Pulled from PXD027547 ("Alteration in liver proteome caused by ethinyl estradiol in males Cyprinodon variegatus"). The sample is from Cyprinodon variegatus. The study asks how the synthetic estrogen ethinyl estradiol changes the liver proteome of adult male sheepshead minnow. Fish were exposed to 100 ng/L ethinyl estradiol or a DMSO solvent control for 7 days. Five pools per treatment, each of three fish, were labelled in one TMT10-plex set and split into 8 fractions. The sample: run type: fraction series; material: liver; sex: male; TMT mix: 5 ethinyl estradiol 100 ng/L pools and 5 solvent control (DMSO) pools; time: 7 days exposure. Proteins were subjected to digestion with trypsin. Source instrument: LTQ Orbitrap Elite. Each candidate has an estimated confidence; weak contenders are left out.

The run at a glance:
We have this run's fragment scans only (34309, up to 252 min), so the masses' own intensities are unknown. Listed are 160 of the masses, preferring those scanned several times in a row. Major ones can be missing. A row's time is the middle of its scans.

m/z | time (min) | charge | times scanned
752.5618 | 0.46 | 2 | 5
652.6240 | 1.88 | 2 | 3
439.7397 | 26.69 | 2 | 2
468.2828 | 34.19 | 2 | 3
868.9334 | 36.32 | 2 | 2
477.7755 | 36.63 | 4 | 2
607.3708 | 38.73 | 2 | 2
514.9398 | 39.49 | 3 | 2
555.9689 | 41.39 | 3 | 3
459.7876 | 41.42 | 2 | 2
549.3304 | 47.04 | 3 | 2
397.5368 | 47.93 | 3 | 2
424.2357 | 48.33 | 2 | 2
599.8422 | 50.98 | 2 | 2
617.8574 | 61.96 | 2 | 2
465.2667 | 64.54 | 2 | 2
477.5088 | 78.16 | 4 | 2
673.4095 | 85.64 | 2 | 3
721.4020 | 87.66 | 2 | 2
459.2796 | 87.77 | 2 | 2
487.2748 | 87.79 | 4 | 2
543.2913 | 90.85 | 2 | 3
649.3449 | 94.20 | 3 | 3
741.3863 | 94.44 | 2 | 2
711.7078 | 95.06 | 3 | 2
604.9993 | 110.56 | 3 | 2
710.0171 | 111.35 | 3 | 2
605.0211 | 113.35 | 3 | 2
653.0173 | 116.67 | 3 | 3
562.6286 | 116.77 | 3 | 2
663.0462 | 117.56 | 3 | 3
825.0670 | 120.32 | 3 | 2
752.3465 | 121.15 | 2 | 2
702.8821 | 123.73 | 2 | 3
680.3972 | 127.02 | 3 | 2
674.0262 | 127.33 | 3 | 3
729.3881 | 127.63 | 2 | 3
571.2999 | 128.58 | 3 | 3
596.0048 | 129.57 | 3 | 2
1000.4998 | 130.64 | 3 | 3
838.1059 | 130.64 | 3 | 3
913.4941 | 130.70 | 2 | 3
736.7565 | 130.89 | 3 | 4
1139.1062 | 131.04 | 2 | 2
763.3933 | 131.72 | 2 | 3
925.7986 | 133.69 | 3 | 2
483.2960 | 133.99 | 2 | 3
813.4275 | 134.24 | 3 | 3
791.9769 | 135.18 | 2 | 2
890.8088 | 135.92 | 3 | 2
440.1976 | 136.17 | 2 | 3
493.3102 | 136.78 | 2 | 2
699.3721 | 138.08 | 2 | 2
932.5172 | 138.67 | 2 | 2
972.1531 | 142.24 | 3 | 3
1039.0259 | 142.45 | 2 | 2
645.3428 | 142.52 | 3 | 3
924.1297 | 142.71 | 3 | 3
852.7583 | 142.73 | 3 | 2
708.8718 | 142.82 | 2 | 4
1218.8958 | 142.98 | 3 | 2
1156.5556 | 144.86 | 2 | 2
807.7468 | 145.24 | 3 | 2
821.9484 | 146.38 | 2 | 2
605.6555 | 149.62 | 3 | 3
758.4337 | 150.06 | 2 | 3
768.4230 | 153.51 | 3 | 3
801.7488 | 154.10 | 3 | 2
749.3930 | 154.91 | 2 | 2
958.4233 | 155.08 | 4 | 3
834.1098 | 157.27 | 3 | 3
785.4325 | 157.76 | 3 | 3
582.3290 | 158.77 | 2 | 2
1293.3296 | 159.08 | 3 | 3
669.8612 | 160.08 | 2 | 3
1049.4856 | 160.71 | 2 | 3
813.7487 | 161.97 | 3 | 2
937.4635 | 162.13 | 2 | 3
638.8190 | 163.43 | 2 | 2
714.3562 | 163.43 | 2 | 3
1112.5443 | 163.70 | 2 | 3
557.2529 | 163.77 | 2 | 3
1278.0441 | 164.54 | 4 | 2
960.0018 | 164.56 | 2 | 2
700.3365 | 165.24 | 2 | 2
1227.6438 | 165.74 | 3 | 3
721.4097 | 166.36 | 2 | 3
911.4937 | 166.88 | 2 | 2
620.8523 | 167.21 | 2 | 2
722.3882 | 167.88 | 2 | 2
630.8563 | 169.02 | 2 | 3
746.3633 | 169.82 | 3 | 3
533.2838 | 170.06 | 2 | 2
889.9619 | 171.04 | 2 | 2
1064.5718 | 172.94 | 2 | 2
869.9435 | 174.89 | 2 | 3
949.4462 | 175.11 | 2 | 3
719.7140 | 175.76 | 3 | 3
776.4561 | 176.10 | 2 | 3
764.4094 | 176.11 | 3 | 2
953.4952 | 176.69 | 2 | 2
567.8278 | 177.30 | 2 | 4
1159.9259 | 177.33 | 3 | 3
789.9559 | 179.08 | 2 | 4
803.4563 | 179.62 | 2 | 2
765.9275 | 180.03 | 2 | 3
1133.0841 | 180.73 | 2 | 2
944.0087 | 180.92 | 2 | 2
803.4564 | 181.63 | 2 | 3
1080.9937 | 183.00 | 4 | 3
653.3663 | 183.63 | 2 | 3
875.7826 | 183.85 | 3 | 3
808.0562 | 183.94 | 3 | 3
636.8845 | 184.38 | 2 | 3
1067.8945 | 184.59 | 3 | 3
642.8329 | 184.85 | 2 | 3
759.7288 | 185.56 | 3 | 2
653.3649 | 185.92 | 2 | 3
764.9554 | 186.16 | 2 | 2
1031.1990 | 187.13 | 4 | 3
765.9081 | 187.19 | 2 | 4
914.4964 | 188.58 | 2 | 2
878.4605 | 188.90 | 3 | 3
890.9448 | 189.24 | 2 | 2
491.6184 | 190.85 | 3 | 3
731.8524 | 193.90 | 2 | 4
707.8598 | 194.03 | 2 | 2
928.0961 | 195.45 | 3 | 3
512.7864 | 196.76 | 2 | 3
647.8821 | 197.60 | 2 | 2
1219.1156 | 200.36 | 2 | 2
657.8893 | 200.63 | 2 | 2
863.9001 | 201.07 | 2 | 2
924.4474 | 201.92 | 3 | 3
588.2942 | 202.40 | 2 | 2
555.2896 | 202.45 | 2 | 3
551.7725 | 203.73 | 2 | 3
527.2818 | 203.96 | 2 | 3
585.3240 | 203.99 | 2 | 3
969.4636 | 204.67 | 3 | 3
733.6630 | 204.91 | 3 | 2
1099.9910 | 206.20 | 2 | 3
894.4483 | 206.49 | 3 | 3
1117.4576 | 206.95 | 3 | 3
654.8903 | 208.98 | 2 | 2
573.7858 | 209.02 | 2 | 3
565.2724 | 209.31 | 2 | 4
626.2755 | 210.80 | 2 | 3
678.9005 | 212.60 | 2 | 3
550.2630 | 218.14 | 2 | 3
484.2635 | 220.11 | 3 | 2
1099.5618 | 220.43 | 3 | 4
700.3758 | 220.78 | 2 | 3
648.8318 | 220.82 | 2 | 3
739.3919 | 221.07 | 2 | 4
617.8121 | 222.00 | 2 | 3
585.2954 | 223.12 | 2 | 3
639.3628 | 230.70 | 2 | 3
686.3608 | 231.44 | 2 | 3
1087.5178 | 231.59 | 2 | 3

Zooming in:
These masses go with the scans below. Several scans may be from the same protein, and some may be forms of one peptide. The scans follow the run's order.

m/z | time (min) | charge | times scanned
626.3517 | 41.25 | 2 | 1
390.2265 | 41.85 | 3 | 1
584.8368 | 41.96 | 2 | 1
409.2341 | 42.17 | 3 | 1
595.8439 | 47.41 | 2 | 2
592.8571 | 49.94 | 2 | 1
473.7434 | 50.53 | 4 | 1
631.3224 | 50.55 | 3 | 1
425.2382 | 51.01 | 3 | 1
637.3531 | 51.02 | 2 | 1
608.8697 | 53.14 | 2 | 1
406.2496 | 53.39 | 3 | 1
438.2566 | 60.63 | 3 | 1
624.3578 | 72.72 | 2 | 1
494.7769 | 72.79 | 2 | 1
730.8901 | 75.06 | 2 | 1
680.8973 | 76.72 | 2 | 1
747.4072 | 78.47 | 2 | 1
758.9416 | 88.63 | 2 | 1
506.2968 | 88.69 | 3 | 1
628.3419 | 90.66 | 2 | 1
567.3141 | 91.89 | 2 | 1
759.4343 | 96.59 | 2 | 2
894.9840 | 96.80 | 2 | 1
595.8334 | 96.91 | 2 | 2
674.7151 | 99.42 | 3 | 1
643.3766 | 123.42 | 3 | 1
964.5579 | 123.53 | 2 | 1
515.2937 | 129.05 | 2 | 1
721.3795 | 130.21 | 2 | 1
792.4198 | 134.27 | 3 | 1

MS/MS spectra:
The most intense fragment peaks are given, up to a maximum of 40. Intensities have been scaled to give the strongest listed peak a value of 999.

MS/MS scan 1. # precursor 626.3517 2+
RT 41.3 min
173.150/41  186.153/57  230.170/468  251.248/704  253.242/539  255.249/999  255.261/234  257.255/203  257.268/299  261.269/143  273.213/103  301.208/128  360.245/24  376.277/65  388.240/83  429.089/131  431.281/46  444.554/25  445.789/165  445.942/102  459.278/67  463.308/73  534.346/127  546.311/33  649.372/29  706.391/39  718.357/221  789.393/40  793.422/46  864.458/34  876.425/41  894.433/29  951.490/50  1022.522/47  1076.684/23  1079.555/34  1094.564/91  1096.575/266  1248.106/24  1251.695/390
Top hit: (tmt)-ASASGDASK(tmt)
Assignment confidence: 99%
Assignments:
* 230.170 = tag ion
* 273.213 = a1
* 301.208 = b1
* 360.245 = a2
* 376.277 = y1
* 388.240 = b2
* 431.281 = a3
* 459.278 = b3
* 463.308 = y2
* 534.346 = y3
* 546.311 = b4
* 649.372 = y4
* 706.391 = y5
* 718.357 = b6
* 789.393 = b7
* 793.422 = y6
* 864.458 = y7
* 876.425 = b8
* 951.490 = y8
* 1251.695 = precursor

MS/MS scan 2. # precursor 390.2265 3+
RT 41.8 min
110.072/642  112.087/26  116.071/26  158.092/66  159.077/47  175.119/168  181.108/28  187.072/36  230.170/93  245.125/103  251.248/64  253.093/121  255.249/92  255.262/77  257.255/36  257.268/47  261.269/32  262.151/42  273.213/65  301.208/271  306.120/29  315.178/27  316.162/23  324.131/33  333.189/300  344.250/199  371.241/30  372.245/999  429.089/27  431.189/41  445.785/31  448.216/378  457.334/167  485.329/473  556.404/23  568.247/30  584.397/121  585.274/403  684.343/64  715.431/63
Top hit: (tmt)-AAIVHDASR
Assignment confidence: 99%
Assignments:
* 110.072 = immonium H
* 112.087 = immonium R-NH3
* 158.092 = y1-NH3
* 159.077 = AS internal
* 175.119 = y1
* 187.072 = DA internal
* 230.170 = tag ion
* 245.125 = y2-NH3
* 253.093 = HD internal
* 262.151 = y2
* 273.213 = a1
* 301.208 = b1
* 315.178 = y3-H2O
* 316.162 = y3-NH3
* 324.131 = HDA internal
* 333.189 = y3
* 344.250 = a2
* 372.245 = b2
* 431.189 = y4-NH3
* 448.216 = y4
* 457.334 = a3
* 485.329 = b3
* 556.404 = a4
* 568.247 = y5-NH3
* 584.397 = b4
* 585.274 = y5
* 684.343 = y6

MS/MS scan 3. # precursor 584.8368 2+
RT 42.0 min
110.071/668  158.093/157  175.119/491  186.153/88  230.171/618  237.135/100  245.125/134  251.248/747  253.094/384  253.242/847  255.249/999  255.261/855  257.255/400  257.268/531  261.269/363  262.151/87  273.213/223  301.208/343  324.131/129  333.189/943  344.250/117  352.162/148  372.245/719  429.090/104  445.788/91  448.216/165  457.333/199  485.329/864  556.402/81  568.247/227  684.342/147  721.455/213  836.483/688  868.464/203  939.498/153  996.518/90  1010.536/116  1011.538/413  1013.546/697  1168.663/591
The same neutral mass as scan 2, in a different charge state and at about the same time. The peaks in common include scan 2's b1, b2, b3, y1, y2, y3, y4 and y6.
Top hit: (tmt)-AAIVHDASR
Assignment confidence: 99%
Assignments:
* 110.071 = immonium H
* 158.093 = y1-NH3
* 175.119 = y1
* 230.171 = tag ion
* 237.135 = VH internal
* 245.125 = y2-NH3
* 253.094 = HD internal
* 262.151 = y2
* 273.213 = a1
* 301.208 = b1
* 324.131 = HDA internal
* 333.189 = y3
* 344.250 = a2
* 352.162 = VHD internal
* 372.245 = b2
* 448.216 = y4
* 457.333 = a3
* 485.329 = b3
* 568.247 = y5-NH3
* 684.342 = y6
* 721.455 = b5
* 836.483 = b6
* 868.464 = y8
* 1168.663 = precursor

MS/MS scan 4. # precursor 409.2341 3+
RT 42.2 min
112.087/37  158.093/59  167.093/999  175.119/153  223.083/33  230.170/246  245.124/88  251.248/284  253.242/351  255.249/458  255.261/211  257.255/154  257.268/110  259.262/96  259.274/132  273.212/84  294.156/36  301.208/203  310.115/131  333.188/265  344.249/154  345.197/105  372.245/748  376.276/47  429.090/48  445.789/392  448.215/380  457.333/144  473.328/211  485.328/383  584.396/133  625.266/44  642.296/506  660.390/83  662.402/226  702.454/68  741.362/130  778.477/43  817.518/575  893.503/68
Compared with scan 3, the neutral mass is about 57.02 Da heavier. The peaks in common include scan 3's b1, b2, b3, y1, y3 and y4. Moved by the same mass: that scan's b5 to 778.477, b6 to 893.503, y6 to 741.362.
Top hit: (tmt)-AAIVH(cam)DASR
Assignment confidence: 90%
Assignments:
* 112.087 = immonium R-NH3
* 158.093 = y1-NH3
* 175.119 = y1
* 230.170 = tag ion
* 245.124 = y2-NH3
* 273.212 = a1
* 294.156 = VH(cam) internal
* 301.208 = b1
* 310.115 = H(cam)D internal
* 333.188 = y3
* 344.249 = a2
* 372.245 = b2
* 448.215 = y4
* 457.333 = a3
* 485.328 = b3
* 584.396 = b4
* 625.266 = y5-NH3
* 642.296 = y5
* 741.362 = y6
* 778.477 = b5
* 893.503 = b6

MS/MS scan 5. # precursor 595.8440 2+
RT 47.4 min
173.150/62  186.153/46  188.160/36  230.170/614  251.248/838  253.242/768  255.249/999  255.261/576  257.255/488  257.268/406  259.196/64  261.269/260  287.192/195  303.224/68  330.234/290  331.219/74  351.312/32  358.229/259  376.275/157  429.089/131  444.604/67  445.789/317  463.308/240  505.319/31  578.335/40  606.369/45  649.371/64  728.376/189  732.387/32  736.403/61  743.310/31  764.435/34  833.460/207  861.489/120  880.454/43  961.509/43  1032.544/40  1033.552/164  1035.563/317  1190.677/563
Top hit: (tmt)-GAPSADSK(tmt)
Assignment confidence: 99%
Assignments:
* 230.170 = tag ion
* 259.196 = a1
* 287.192 = b1
* 330.234 = a2
* 358.229 = b2
* 376.275 = y1
* 463.308 = y2
* 578.335 = y3
* 649.371 = y4
* 728.376 = b6
* 736.403 = y5
* 833.460 = y6
* 1190.677 = precursor

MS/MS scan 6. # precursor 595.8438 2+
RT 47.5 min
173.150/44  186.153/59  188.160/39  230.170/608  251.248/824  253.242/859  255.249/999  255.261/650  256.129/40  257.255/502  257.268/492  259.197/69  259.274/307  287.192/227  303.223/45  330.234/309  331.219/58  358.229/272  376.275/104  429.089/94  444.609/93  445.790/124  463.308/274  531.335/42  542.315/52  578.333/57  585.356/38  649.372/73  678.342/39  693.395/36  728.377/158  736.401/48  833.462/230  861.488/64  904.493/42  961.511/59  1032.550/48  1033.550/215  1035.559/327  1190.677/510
The same precursor as scan 5 and at about the same time. Shared peaks include scan 5's b2, b6, y1, y2, y3, y4, y5 and y6.
Top hit: (tmt)-GAPSADSK(tmt)
Assignment confidence: 99%
Assignments:
* 230.170 = tag ion
* 256.129 = APS internal
* 259.197 = a1
* 287.192 = b1
* 330.234 = a2
* 358.229 = b2
* 376.275 = y1
* 463.308 = y2
* 542.315 = b4
* 578.333 = y3
* 649.372 = y4
* 728.377 = b6
* 736.401 = y5
* 833.462 = y6
* 904.493 = y7
* 1190.677 = precursor

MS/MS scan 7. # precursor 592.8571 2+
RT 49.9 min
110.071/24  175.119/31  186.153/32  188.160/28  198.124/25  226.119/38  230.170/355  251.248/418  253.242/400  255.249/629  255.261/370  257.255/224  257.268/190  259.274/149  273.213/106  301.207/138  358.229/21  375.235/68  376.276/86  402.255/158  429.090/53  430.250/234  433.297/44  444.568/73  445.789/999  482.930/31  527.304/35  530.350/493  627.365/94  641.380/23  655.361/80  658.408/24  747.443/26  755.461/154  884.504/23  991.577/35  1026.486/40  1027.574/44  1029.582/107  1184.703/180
Top hit: (tmt)-AEPQPGK(tmt)
Assignment confidence: 99%
Assignments:
* 230.170 = tag ion
* 273.213 = a1
* 301.207 = b1
* 376.276 = y1
* 402.255 = a2
* 430.250 = b2
* 433.297 = y2
* 527.304 = b3
* 530.350 = y3
* 627.365 = a4
* 641.380 = y4-NH3
* 655.361 = b4
* 658.408 = y4
* 755.461 = y5
* 884.504 = y6
* 1184.703 = precursor

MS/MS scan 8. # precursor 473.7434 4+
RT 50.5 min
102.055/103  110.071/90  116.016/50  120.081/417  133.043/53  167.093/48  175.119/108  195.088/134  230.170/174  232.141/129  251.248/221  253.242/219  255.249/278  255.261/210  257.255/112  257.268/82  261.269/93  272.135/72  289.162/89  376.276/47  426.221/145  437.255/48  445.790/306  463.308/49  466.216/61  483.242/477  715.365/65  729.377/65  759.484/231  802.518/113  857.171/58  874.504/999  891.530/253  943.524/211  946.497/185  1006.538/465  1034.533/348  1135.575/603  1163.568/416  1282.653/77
Top hit: (tmt)-K(tmt)GDDC(cam)EFVGHNR
Assignment confidence: 99%
Assignments:
* 102.055 = immonium E
* 110.071 = immonium H
* 120.081 = immonium F
* 133.043 = immonium C(cam)
* 167.093 = GH-CO internal
* 175.119 = y1
* 195.088 = GH internal
* 230.170 = tag ion
* 272.135 = y2-NH3
* 289.162 = y2
* 426.221 = y3
* 466.216 = y4-NH3
* 483.242 = y4
* 729.377 = y6
* 874.504 = b4
* 1006.538 = a5
* 1034.533 = b5
* 1135.575 = a6
* 1163.568 = b6

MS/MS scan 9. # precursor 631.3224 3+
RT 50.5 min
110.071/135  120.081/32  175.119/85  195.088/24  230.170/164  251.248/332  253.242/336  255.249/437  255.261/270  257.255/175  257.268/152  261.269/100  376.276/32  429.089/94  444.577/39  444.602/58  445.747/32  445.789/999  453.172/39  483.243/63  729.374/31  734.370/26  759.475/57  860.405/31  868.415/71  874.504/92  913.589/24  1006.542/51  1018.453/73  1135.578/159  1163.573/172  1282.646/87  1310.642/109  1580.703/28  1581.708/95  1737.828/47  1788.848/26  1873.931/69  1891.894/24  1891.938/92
The same neutral mass as scan 8, at another charge and at about the same time. Shared peaks include that scan's b4, b6, y1, y4 and y6.
Top hit: (tmt)-K(tmt)GDDC(cam)EFVGHNR
Assignment confidence: 99%
Assignments:
* 110.071 = immonium H
* 120.081 = immonium F
* 175.119 = y1
* 230.170 = tag ion
* 483.243 = y4
* 729.374 = y6
* 759.475 = b3
* 874.504 = b4
* 1018.453 = y8
* 1135.578 = a6
* 1163.573 = b6
* 1282.646 = a7
* 1310.642 = b7
* 1891.938 = precursor

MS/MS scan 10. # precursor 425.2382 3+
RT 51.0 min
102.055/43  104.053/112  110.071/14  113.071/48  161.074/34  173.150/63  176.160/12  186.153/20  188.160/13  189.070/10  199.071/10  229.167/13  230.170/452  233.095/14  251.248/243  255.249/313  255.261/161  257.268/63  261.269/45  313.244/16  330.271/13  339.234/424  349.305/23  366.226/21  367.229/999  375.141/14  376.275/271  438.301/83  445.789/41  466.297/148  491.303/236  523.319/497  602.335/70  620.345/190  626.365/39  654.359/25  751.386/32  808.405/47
Top hit: (tmt)-HVGMEDK(tmt)
Assignment confidence: 99%
Assignments:
* 102.055 = immonium E
* 104.053 = immonium M
* 110.071 = immonium H
* 161.074 = GM-CO internal
* 189.070 = GM internal
* 230.170 = tag ion
* 339.234 = a1
* 367.229 = b1
* 376.275 = y1
* 438.301 = a2
* 466.297 = b2
* 491.303 = y2
* 523.319 = b3
* 602.335 = y3-H2O
* 620.345 = y3
* 626.365 = a4
* 654.359 = b4
* 751.386 = y4
* 808.405 = y5

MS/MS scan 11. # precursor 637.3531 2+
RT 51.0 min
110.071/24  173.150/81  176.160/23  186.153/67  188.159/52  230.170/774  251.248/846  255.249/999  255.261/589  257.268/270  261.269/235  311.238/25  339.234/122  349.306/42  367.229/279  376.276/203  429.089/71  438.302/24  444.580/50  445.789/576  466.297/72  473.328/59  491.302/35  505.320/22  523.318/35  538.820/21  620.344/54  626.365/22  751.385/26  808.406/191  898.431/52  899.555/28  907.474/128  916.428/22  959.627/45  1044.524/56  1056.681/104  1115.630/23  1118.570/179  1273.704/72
The same neutral mass as scan 10, at another charge and at about the same time. Recurring here: scan 10's b1, b2, b3, y1, y2, y3, y4 and y5.
Top hit: (tmt)-HVGMEDK(tmt)
Assignment confidence: 99%
Assignments:
* 110.071 = immonium H
* 230.170 = tag ion
* 339.234 = a1
* 367.229 = b1
* 376.276 = y1
* 438.302 = a2
* 466.297 = b2
* 491.302 = y2
* 523.318 = b3
* 620.344 = y3
* 751.385 = y4
* 808.406 = y5
* 898.431 = b6
* 907.474 = y6
* 1273.704 = precursor

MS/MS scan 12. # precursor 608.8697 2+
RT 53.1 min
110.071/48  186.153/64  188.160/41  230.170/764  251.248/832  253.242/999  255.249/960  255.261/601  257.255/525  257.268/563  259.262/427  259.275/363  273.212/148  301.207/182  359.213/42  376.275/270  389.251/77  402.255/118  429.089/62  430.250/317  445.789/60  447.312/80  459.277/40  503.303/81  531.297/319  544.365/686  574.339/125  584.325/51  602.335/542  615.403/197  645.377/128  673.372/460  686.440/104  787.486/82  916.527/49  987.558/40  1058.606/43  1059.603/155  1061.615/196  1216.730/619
Top hit: (tmt)-AETAAPAK(tmt)
Assignment confidence: 99%
Assignments:
* 230.170 = tag ion
* 273.212 = a1
* 301.207 = b1
* 376.275 = y1
* 402.255 = a2
* 430.250 = b2
* 447.312 = y2
* 503.303 = a3
* 531.297 = b3
* 544.365 = y3
* 574.339 = a4
* 584.325 = b4-H2O
* 602.335 = b4
* 615.403 = y4
* 645.377 = a5
* 673.372 = b5
* 686.440 = y5
* 787.486 = y6
* 916.527 = y7
* 1216.730 = precursor

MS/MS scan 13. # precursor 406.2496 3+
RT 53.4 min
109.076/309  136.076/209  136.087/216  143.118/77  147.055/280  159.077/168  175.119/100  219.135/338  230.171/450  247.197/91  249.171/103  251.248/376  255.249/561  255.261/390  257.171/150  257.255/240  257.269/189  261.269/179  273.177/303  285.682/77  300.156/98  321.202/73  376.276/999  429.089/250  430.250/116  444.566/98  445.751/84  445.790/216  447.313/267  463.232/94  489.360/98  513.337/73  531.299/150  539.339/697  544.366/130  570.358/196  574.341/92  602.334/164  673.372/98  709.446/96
Same neutral mass as scan 12, at another charge and at about the same time. Recurring here: scan 12's b2, b3, b4, b5, y1, y2 and y3.
Top hit: (tmt)-AETAAPAK(tmt)
Assignment confidence: 99%
Assignments:
* 230.171 = tag ion
* 376.276 = y1
* 430.250 = b2
* 447.313 = y2
* 531.299 = b3
* 544.366 = y3
* 574.341 = a4
* 602.334 = b4
* 673.372 = b5

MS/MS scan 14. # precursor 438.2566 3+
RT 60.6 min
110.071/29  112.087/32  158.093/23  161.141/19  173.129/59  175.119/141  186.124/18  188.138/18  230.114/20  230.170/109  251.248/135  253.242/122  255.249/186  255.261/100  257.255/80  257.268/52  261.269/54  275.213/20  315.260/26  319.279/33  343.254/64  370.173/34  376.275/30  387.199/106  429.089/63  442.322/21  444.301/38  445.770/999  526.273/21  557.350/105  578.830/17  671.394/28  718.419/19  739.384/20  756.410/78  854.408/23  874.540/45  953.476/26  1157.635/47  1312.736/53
Top hit: (tmt)-IVDNVRPDR
Assignment confidence: 99%
Assignments:
* 112.087 = immonium R-NH3
* 158.093 = y1-NH3
* 175.119 = y1
* 230.170 = tag ion
* 315.260 = a1
* 343.254 = b1
* 370.173 = y3-NH3
* 387.199 = y3
* 442.322 = b2
* 526.273 = y4-NH3
* 557.350 = b3
* 671.394 = b4
* 739.384 = y6-NH3
* 756.410 = y6
* 854.408 = y7-NH3
* 953.476 = y8-NH3

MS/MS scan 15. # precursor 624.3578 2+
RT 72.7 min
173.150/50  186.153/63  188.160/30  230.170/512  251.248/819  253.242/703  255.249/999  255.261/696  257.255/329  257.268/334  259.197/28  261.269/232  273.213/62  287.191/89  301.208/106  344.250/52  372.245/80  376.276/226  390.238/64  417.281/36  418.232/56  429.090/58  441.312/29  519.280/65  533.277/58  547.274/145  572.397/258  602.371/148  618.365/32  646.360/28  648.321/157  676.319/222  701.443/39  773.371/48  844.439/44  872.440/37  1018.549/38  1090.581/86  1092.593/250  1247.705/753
Top hit: (tmt)-GMEEPVK(tmt)
Assignment confidence: 99%
Assignments:
* 230.170 = tag ion
* 259.197 = a1
* 287.191 = b1
* 376.276 = y1
* 390.238 = a2
* 418.232 = b2
* 519.280 = a3
* 547.274 = b3
* 572.397 = y3
* 648.321 = a4
* 676.319 = b4
* 701.443 = y4
* 773.371 = b5
* 844.439 = a6
* 872.440 = b6
* 1247.705 = precursor

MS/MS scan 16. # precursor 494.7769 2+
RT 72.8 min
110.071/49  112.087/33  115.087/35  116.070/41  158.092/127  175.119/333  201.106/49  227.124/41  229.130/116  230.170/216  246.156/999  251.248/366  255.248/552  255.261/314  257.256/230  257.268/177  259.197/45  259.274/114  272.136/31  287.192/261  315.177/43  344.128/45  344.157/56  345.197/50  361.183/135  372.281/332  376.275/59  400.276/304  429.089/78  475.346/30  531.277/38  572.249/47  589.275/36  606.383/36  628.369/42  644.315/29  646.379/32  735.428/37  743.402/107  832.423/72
Top hit: (tmt)-GIPMN(deam)AR
Assignment confidence: 99%
Assignments:
* 112.087 = immonium R-NH3
* 158.092 = y1-NH3
* 175.119 = y1
* 229.130 = y2-NH3
* 230.170 = tag ion
* 246.156 = y2
* 259.197 = a1
* 287.192 = b1
* 344.128 = PMN(deam) internal
* 344.157 = y3-NH3
* 361.183 = y3
* 372.281 = a2
* 400.276 = b2
* 572.249 = y5-NH3
* 589.275 = y5
* 628.369 = b4
* 743.402 = b5

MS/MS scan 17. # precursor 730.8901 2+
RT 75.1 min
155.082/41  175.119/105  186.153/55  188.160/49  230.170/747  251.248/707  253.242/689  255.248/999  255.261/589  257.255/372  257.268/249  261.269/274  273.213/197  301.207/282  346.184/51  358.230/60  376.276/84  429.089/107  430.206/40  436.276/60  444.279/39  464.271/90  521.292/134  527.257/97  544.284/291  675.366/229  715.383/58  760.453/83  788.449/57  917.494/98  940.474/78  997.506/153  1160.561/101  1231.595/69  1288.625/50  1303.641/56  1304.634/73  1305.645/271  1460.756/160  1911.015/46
Top hit: (tmt)-AYGPGIEPTGNR
Assignment confidence: 99%
Assignments:
* 175.119 = y1
* 230.170 = tag ion
* 273.213 = a1
* 301.207 = b1
* 346.184 = y3
* 430.206 = y4-NH3
* 436.276 = a2
* 464.271 = b2
* 521.292 = b3
* 527.257 = y5-NH3
* 544.284 = y5
* 675.366 = b5
* 760.453 = a6
* 788.449 = b6
* 917.494 = b7
* 997.506 = y10
* 1160.561 = y11

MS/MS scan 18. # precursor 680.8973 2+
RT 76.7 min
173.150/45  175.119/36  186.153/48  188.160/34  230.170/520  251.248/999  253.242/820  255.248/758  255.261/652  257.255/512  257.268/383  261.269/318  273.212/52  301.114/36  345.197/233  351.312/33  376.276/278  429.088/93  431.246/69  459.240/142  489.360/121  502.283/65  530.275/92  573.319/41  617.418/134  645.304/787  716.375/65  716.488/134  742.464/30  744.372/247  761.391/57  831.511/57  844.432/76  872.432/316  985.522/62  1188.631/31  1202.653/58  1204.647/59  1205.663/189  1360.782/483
Top hit: (tmt)-DNADVQIK(tmt)
Assignment confidence: 99%
Assignments:
* 230.170 = tag ion
* 301.114 = NAD internal
* 345.197 = b1
* 376.276 = y1
* 431.246 = a2
* 459.240 = b2
* 489.360 = y2
* 502.283 = a3
* 530.275 = b3
* 617.418 = y3
* 645.304 = b4
* 716.375 = a5
* 716.488 = y4
* 744.372 = b5
* 831.511 = y5
* 844.432 = a6
* 872.432 = b6
* 985.522 = b7
* 1360.782 = precursor

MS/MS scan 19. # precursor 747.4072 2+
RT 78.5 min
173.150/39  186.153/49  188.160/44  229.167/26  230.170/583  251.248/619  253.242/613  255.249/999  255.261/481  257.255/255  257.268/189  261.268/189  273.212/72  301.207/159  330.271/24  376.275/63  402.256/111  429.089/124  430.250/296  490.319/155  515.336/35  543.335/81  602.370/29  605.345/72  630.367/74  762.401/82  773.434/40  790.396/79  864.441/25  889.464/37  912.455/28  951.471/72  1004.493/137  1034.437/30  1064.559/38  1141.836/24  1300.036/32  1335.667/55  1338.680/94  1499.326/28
Top hit: (tmt)-AEISC(cam)VDNK(tmt)
Assignment confidence: 99%
Assignments:
* 230.170 = tag ion
* 273.212 = a1
* 301.207 = b1
* 376.275 = y1
* 402.256 = a2
* 430.250 = b2
* 490.319 = y2
* 515.336 = a3
* 543.335 = b3
* 602.370 = a4
* 605.345 = y3
* 630.367 = b4
* 762.401 = a5
* 790.396 = b5
* 864.441 = y5
* 889.464 = b6
* 951.471 = y6
* 1004.493 = b7
* 1064.559 = y7

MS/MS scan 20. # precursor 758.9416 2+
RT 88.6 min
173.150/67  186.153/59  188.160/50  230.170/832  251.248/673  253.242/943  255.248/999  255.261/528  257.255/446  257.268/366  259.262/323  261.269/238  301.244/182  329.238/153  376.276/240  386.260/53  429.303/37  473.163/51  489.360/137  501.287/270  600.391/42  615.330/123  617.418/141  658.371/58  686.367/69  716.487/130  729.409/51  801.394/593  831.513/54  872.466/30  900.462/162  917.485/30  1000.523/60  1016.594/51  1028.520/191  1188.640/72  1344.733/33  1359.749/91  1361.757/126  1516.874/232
Against scan 18, this peptide measures about 156.09 Da heavier. The peaks in common include that scan's y1, y2, y3, y4 and y5. Moved by the same mass: scan 18's b1 to 501.287 (b3 here), b2 to 615.330 (b4 here), b3 to 686.367 (b5 here), b4 to 801.394 (b6 here), b5 to 900.462 (b7 here).
Top hit: (tmt)-VGDNADVQIK(tmt)
Assignment confidence: 99%
Assignments:
* 230.170 = tag ion
* 301.244 = a1
* 329.238 = b1
* 376.276 = y1
* 386.260 = b2
* 489.360 = y2
* 501.287 = b3
* 600.391 = y3-NH3
* 615.330 = b4
* 617.418 = y3
* 658.371 = a5
* 686.367 = b5
* 716.487 = y4
* 801.394 = b6
* 831.513 = y5
* 872.466 = a7
* 900.462 = b7
* 1000.523 = a8
* 1016.594 = y7
* 1028.520 = b8
* 1188.640 = y9
* 1516.874 = precursor

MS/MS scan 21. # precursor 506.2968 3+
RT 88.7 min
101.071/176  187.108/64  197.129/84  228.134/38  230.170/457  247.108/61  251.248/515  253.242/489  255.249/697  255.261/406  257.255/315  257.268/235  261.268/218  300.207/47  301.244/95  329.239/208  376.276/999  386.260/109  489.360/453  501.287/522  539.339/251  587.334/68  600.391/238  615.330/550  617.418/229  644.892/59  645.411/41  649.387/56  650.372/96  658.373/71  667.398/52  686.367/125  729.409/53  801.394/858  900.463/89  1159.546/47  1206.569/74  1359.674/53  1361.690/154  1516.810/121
The same neutral mass as scan 20, in a different charge state and at about the same time. Shared peaks include that scan's b3, b4, b5, b6, b7, y1, y2 and y3.
Top hit: (tmt)-VGDNADVQIK(tmt)
Assignment confidence: 99%
Assignments:
* 101.071 = immonium Q
* 228.134 = VQ internal
* 230.170 = tag ion
* 301.244 = a1
* 329.239 = b1
* 376.276 = y1
* 386.260 = b2
* 489.360 = y2
* 501.287 = b3
* 587.334 = a4
* 600.391 = y3-NH3
* 615.330 = b4
* 617.418 = y3
* 658.373 = a5
* 686.367 = b5
* 801.394 = b6
* 900.463 = b7

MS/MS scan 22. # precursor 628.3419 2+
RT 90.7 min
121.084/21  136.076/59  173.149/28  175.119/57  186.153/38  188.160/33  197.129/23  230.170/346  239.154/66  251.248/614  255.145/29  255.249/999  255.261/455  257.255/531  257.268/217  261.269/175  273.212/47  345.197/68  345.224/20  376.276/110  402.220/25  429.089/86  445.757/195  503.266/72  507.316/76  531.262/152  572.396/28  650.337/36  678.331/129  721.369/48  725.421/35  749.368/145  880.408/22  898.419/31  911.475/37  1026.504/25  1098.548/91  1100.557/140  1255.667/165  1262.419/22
Top hit: (tmt)-DGEFAMK(tmt)
Assignment confidence: 99%
Assignments:
* 230.170 = tag ion
* 345.197 = b1
* 376.276 = y1
* 402.220 = b2
* 503.266 = a3
* 507.316 = y2
* 531.262 = b3
* 650.337 = a4
* 678.331 = b4
* 721.369 = a5
* 725.421 = y4
* 749.368 = b5
* 880.408 = b6

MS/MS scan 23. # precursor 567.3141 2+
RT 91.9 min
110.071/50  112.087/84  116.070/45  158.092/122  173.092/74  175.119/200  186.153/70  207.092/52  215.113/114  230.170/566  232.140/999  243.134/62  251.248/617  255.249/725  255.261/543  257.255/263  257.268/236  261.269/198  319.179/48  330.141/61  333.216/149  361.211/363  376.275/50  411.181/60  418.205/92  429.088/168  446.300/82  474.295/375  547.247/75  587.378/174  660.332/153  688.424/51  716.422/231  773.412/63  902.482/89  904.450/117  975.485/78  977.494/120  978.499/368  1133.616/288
Top hit: no reliable match

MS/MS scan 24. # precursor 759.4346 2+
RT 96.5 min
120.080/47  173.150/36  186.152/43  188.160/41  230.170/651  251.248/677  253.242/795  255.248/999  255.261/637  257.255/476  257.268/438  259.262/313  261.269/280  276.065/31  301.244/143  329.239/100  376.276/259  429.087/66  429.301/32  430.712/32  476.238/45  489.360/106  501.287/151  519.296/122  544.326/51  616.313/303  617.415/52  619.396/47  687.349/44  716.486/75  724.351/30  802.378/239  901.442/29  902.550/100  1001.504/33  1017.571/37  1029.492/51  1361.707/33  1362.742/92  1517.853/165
Against scan 20, the neutral mass is about 0.99 Da heavier. The peaks in common include scan 20's b1, b3, y1, y2, y3 and y4. Moved by the same mass: that scan's b4 to 616.313, b5 to 687.349, b6 to 802.378, b7 to 901.442, y7 to 1017.571.
Top hit: (tmt)-VGDN(deam)ADVQIK(tmt)
Assignment confidence: 99%
Assignments:
* 230.170 = tag ion
* 301.244 = a1
* 329.239 = b1
* 376.276 = y1
* 489.360 = y2
* 501.287 = b3
* 616.313 = b4
* 617.415 = y3
* 687.349 = b5
* 716.486 = y4
* 802.378 = b6
* 901.442 = b7
* 902.550 = y6
* 1017.571 = y7
* 1517.853 = precursor

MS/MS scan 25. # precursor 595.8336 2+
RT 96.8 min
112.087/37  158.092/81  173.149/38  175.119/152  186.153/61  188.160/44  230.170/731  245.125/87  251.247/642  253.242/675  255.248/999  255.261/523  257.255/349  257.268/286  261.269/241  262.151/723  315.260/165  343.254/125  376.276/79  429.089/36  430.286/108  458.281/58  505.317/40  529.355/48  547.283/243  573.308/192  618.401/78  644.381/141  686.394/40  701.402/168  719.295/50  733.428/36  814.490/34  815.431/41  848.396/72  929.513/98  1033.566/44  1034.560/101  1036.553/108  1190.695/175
Top hit: (tmt)-ISVDGLDSR
Assignment confidence: 99%
Assignments:
* 112.087 = immonium R-NH3
* 158.092 = y1-NH3
* 175.119 = y1
* 230.170 = tag ion
* 245.125 = y2-NH3
* 262.151 = y2
* 315.260 = a1
* 343.254 = b1
* 430.286 = b2
* 529.355 = b3
* 547.283 = y5
* 644.381 = b4
* 701.402 = b5
* 814.490 = b6
* 929.513 = b7

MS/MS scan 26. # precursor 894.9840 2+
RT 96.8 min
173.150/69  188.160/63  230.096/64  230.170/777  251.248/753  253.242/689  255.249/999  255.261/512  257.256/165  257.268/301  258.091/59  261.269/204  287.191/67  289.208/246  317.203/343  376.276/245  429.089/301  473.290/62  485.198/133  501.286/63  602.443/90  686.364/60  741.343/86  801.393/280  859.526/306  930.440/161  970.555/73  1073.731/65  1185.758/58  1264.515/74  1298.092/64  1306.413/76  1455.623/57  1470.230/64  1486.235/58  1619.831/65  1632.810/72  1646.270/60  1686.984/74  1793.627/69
Top hit: (tmt)-SPSGQDEPC(cam)LLK(tmt)
Assignment confidence: 99%
Assignments:
* 230.170 = tag ion
* 289.208 = a1
* 317.203 = b1
* 376.276 = y1
* 473.290 = a3
* 485.198 = PSGQD internal
* 501.286 = b3
* 602.443 = y3
* 686.364 = b5
* 801.393 = b6
* 859.526 = y5
* 930.440 = b7
* 970.555 = y6-H2O

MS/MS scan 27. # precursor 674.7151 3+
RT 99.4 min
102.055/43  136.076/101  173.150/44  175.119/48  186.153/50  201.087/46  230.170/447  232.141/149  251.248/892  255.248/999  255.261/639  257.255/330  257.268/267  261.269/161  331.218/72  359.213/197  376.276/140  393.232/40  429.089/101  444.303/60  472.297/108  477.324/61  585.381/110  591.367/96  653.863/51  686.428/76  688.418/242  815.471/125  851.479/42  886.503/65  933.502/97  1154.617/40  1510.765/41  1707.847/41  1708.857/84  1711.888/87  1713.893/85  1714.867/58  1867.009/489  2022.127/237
Top hit: (tmt)-ELLTEAERYPNTK(tmt)
Assignment confidence: 99%
Assignments:
* 102.055 = immonium E
* 136.076 = immonium Y
* 230.170 = tag ion
* 331.218 = a1
* 359.213 = b1
* 376.276 = y1
* 444.303 = a2
* 472.297 = b2
* 477.324 = y2
* 585.381 = b3
* 591.367 = y3
* 686.428 = b4
* 688.418 = y4
* 815.471 = b5
* 851.479 = y5
* 886.503 = b6
* 1154.617 = b8-NH3
* 2022.127 = precursor

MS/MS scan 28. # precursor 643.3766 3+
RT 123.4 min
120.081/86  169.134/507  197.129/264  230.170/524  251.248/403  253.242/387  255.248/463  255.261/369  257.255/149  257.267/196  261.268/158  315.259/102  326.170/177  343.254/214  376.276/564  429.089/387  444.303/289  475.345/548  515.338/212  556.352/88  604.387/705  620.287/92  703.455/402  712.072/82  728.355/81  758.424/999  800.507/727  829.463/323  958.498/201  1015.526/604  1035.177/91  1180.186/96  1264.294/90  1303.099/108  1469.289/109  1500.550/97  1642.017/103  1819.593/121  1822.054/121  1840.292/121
Top hit: (tmt)-ITAQDAEGLPVEVK(tmt)
Assignment confidence: 99%
Assignments:
* 169.134 = PV-CO internal
* 197.129 = PV internal
* 230.170 = tag ion
* 315.259 = a1
* 326.170 = PVE internal
* 343.254 = b1
* 376.276 = y1
* 444.303 = b2
* 475.345 = y2
* 515.338 = b3
* 604.387 = y3
* 703.455 = y4
* 758.424 = b5
* 800.507 = y5
* 829.463 = b6
* 958.498 = b7
* 1015.526 = b8

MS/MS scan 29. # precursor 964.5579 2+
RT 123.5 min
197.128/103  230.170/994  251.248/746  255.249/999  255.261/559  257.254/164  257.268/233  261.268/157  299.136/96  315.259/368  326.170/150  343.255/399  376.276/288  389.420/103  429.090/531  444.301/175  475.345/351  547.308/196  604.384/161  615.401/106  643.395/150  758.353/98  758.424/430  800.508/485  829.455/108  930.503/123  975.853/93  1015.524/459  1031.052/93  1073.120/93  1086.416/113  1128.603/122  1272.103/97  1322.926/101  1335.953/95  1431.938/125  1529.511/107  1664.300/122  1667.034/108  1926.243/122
The same neutral mass as scan 28, at another charge and at about the same time. The peaks in common include scan 28's b2, b5, b6, b8, y1, y2, y3 and y5.
Top hit: (tmt)-ITAQDAEGLPVEVK(tmt)
Assignment confidence: 99%
Assignments:
* 230.170 = tag ion
* 315.259 = a1
* 326.170 = PVE internal
* 343.255 = b1
* 376.276 = y1
* 444.301 = b2
* 475.345 = y2
* 604.384 = y3
* 615.401 = a4
* 643.395 = b4
* 758.424 = b5
* 800.508 = y5
* 829.455 = b6
* 1015.524 = b8
* 1128.603 = b9

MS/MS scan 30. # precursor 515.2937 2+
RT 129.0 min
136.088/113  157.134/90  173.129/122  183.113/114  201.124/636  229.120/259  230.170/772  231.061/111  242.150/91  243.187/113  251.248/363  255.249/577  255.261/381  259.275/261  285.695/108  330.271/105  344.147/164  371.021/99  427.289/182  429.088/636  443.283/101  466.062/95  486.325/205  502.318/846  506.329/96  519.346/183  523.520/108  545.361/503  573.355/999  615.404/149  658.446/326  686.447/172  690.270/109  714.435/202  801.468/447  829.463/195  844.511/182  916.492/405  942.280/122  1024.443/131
Against scan 12, this peptide measures about 187.15 Da lighter. Shared peaks include scan 12's y4 and y5. Shifted by that mass: that scan's b3 to 344.147.
Top hit: (ac)-AETAAPAK(tmt)
Assignment confidence: 90%
Assignments:
* 230.170 = tag ion
* 344.147 = b3
* 615.404 = y4
* 686.447 = y5

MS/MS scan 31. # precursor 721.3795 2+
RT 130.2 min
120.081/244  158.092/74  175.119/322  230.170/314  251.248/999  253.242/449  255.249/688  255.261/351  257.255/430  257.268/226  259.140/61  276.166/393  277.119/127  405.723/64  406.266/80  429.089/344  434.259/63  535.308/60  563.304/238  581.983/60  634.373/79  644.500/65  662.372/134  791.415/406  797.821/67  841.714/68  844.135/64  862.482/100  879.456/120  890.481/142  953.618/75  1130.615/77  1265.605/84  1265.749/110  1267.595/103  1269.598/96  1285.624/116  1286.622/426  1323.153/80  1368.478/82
Top hit: (tmt)-GFEVEVFETR
Assignment confidence: 99%
Assignments:
* 120.081 = immonium F
* 158.092 = y1-NH3
* 175.119 = y1
* 230.170 = tag ion
* 259.140 = y2-NH3
* 276.166 = y2
* 406.266 = a2
* 434.259 = b2
* 535.308 = a3
* 563.304 = b3
* 634.373 = a4
* 662.372 = b4
* 791.415 = b5
* 862.482 = a6
* 879.456 = y7
* 890.481 = b6

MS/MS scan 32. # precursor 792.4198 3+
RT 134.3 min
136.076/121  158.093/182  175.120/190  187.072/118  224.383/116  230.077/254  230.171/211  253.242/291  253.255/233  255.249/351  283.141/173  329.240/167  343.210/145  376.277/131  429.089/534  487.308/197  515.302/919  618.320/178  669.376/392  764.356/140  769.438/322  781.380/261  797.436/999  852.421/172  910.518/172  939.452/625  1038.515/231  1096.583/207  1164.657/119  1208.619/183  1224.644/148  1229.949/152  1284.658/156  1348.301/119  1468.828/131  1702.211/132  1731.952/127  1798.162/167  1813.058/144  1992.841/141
Top hit: (tmt)-VGEPGQIGEAGLVSAYGSGLER
Assignment confidence: 99%
Assignments:
* 136.076 = immonium Y
* 158.093 = y1-NH3
* 175.120 = y1
* 187.072 = GE internal
* 230.171 = tag ion
* 283.141 = PGQ internal
* 329.240 = b1
* 487.308 = a3
* 515.302 = b3
* 618.320 = y6
* 669.376 = b5
* 764.356 = y7-NH3
* 769.438 = a6
* 781.380 = y7
* 797.436 = b6
* 852.421 = y8
* 910.518 = b7
* 939.452 = y9
* 1038.515 = y10
* 1096.583 = b9
* 1208.619 = y12
* 1224.644 = b11

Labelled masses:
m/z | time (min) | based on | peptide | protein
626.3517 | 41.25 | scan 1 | (tmt)-ASASGDASK(tmt) | Filamin-B-like (A0A3Q2DPS8)
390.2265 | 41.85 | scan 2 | (tmt)-AAIVHDASR | H1.0 linker histone (A0A3Q2C803)
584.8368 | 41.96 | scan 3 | (tmt)-AAIVHDASR | H1.0 linker histone (A0A3Q2C803)
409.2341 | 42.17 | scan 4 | (tmt)-AAIVH(cam)DASR | H1.0 linker histone (A0A3Q2C803)
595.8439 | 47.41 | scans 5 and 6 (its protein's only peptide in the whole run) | (tmt)-GAPSADSK(tmt) | Neurobeachin (A0A3Q2DBX2) (rests on one peptide)
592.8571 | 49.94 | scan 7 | (tmt)-AEPQPGK(tmt) | Filamin-B-like (A0A3Q2DPS8)
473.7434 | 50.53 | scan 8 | (tmt)-K(tmt)GDDC(cam)EFVGHNR | Elongation factor Tu (A0A3Q2GD18)
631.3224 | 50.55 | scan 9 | (tmt)-K(tmt)GDDC(cam)EFVGHNR | Elongation factor Tu (A0A3Q2GD18)
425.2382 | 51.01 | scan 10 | (tmt)-HVGMEDK(tmt) | KMO
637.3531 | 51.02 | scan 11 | (tmt)-HVGMEDK(tmt) | KMO
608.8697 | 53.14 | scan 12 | (tmt)-AETAAPAK(tmt) | H1.0 linker histone (A0A3Q2C803)
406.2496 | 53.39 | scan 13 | (tmt)-AETAAPAK(tmt) | H1.0 linker histone (A0A3Q2C803)
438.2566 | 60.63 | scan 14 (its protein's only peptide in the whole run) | (tmt)-IVDNVRPDR | Probable ATP-dependent RNA helicase DDX46 (A0A3Q2DJ62) (rests on one peptide)
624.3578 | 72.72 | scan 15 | (tmt)-GMEEPVK(tmt) | Filamin-B-like (A0A3Q2DPS8)
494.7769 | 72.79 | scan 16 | (tmt)-GIPMN(deam)AR | KMO
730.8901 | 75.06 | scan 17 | (tmt)-AYGPGIEPTGNR | Filamin-B-like (A0A3Q2DPS8)
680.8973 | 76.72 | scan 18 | (tmt)-DNADVQIK(tmt) | H1.0 linker histone (A0A3Q2C803)
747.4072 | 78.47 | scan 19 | (tmt)-AEISC(cam)VDNK(tmt) | Filamin-B-like (A0A3Q2DPS8)
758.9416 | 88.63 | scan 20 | (tmt)-VGDNADVQIK(tmt) | H1.0 linker histone (A0A3Q2C803)
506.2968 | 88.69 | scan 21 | (tmt)-VGDNADVQIK(tmt) | H1.0 linker histone (A0A3Q2C803)
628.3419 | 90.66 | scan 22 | (tmt)-DGEFAMK(tmt) | KMO
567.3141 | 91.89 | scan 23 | unknown | -
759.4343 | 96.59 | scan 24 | (tmt)-VGDN(deam)ADVQIK(tmt) | H1.0 linker histone (A0A3Q2C803)
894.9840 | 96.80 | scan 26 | (tmt)-SPSGQDEPC(cam)LLK(tmt) | Filamin-B-like (A0A3Q2DPS8)
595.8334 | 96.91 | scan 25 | (tmt)-ISVDGLDSR | Filamin-B-like (A0A3Q2DPS8)
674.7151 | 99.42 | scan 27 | (tmt)-ELLTEAERYPNTK(tmt) | KMO
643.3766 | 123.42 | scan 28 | (tmt)-ITAQDAEGLPVEVK(tmt) | Filamin-B-like (A0A3Q2DPS8)
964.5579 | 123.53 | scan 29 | (tmt)-ITAQDAEGLPVEVK(tmt) | Filamin-B-like (A0A3Q2DPS8)
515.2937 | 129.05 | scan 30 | (ac)-AETAAPAK(tmt) | H1.0 linker histone (A0A3Q2C803)
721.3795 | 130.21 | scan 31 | (tmt)-GFEVEVFETR | KMO
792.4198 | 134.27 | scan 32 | (tmt)-VGEPGQIGEAGLVSAYGSGLER | Filamin-B-like (A0A3Q2DPS8)

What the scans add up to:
- Scans 1, 7, 15, 17, 19, 25, 26, 28, 29 and 32: 9 peptides of Filamin-B-like (A0A3Q2DPS8). These scans cover residues 259-270, 496-502, 682-695, 942-950, 988-994, 1399-1407, 1650-1658, 1730-1741 and 2160-2181 of its 2387 residues.
- Scans 2, 3, 4, 12, 13, 18, 20, 21, 24 and 30: 4 peptides of H1.0 linker histone (A0A3Q2C803). These scans cover residues 2-9, 31-39 and 57-66 of its 194 residues.
- Scans 10, 11, 16, 22, 27 and 31: 5 peptides of Kynurenine 3-monooxygenase (KMO, A0A3Q2CHD3). These scans cover residues 34-43, 71-77, 82-88, 120-132 and 206-212 of its 480 residues.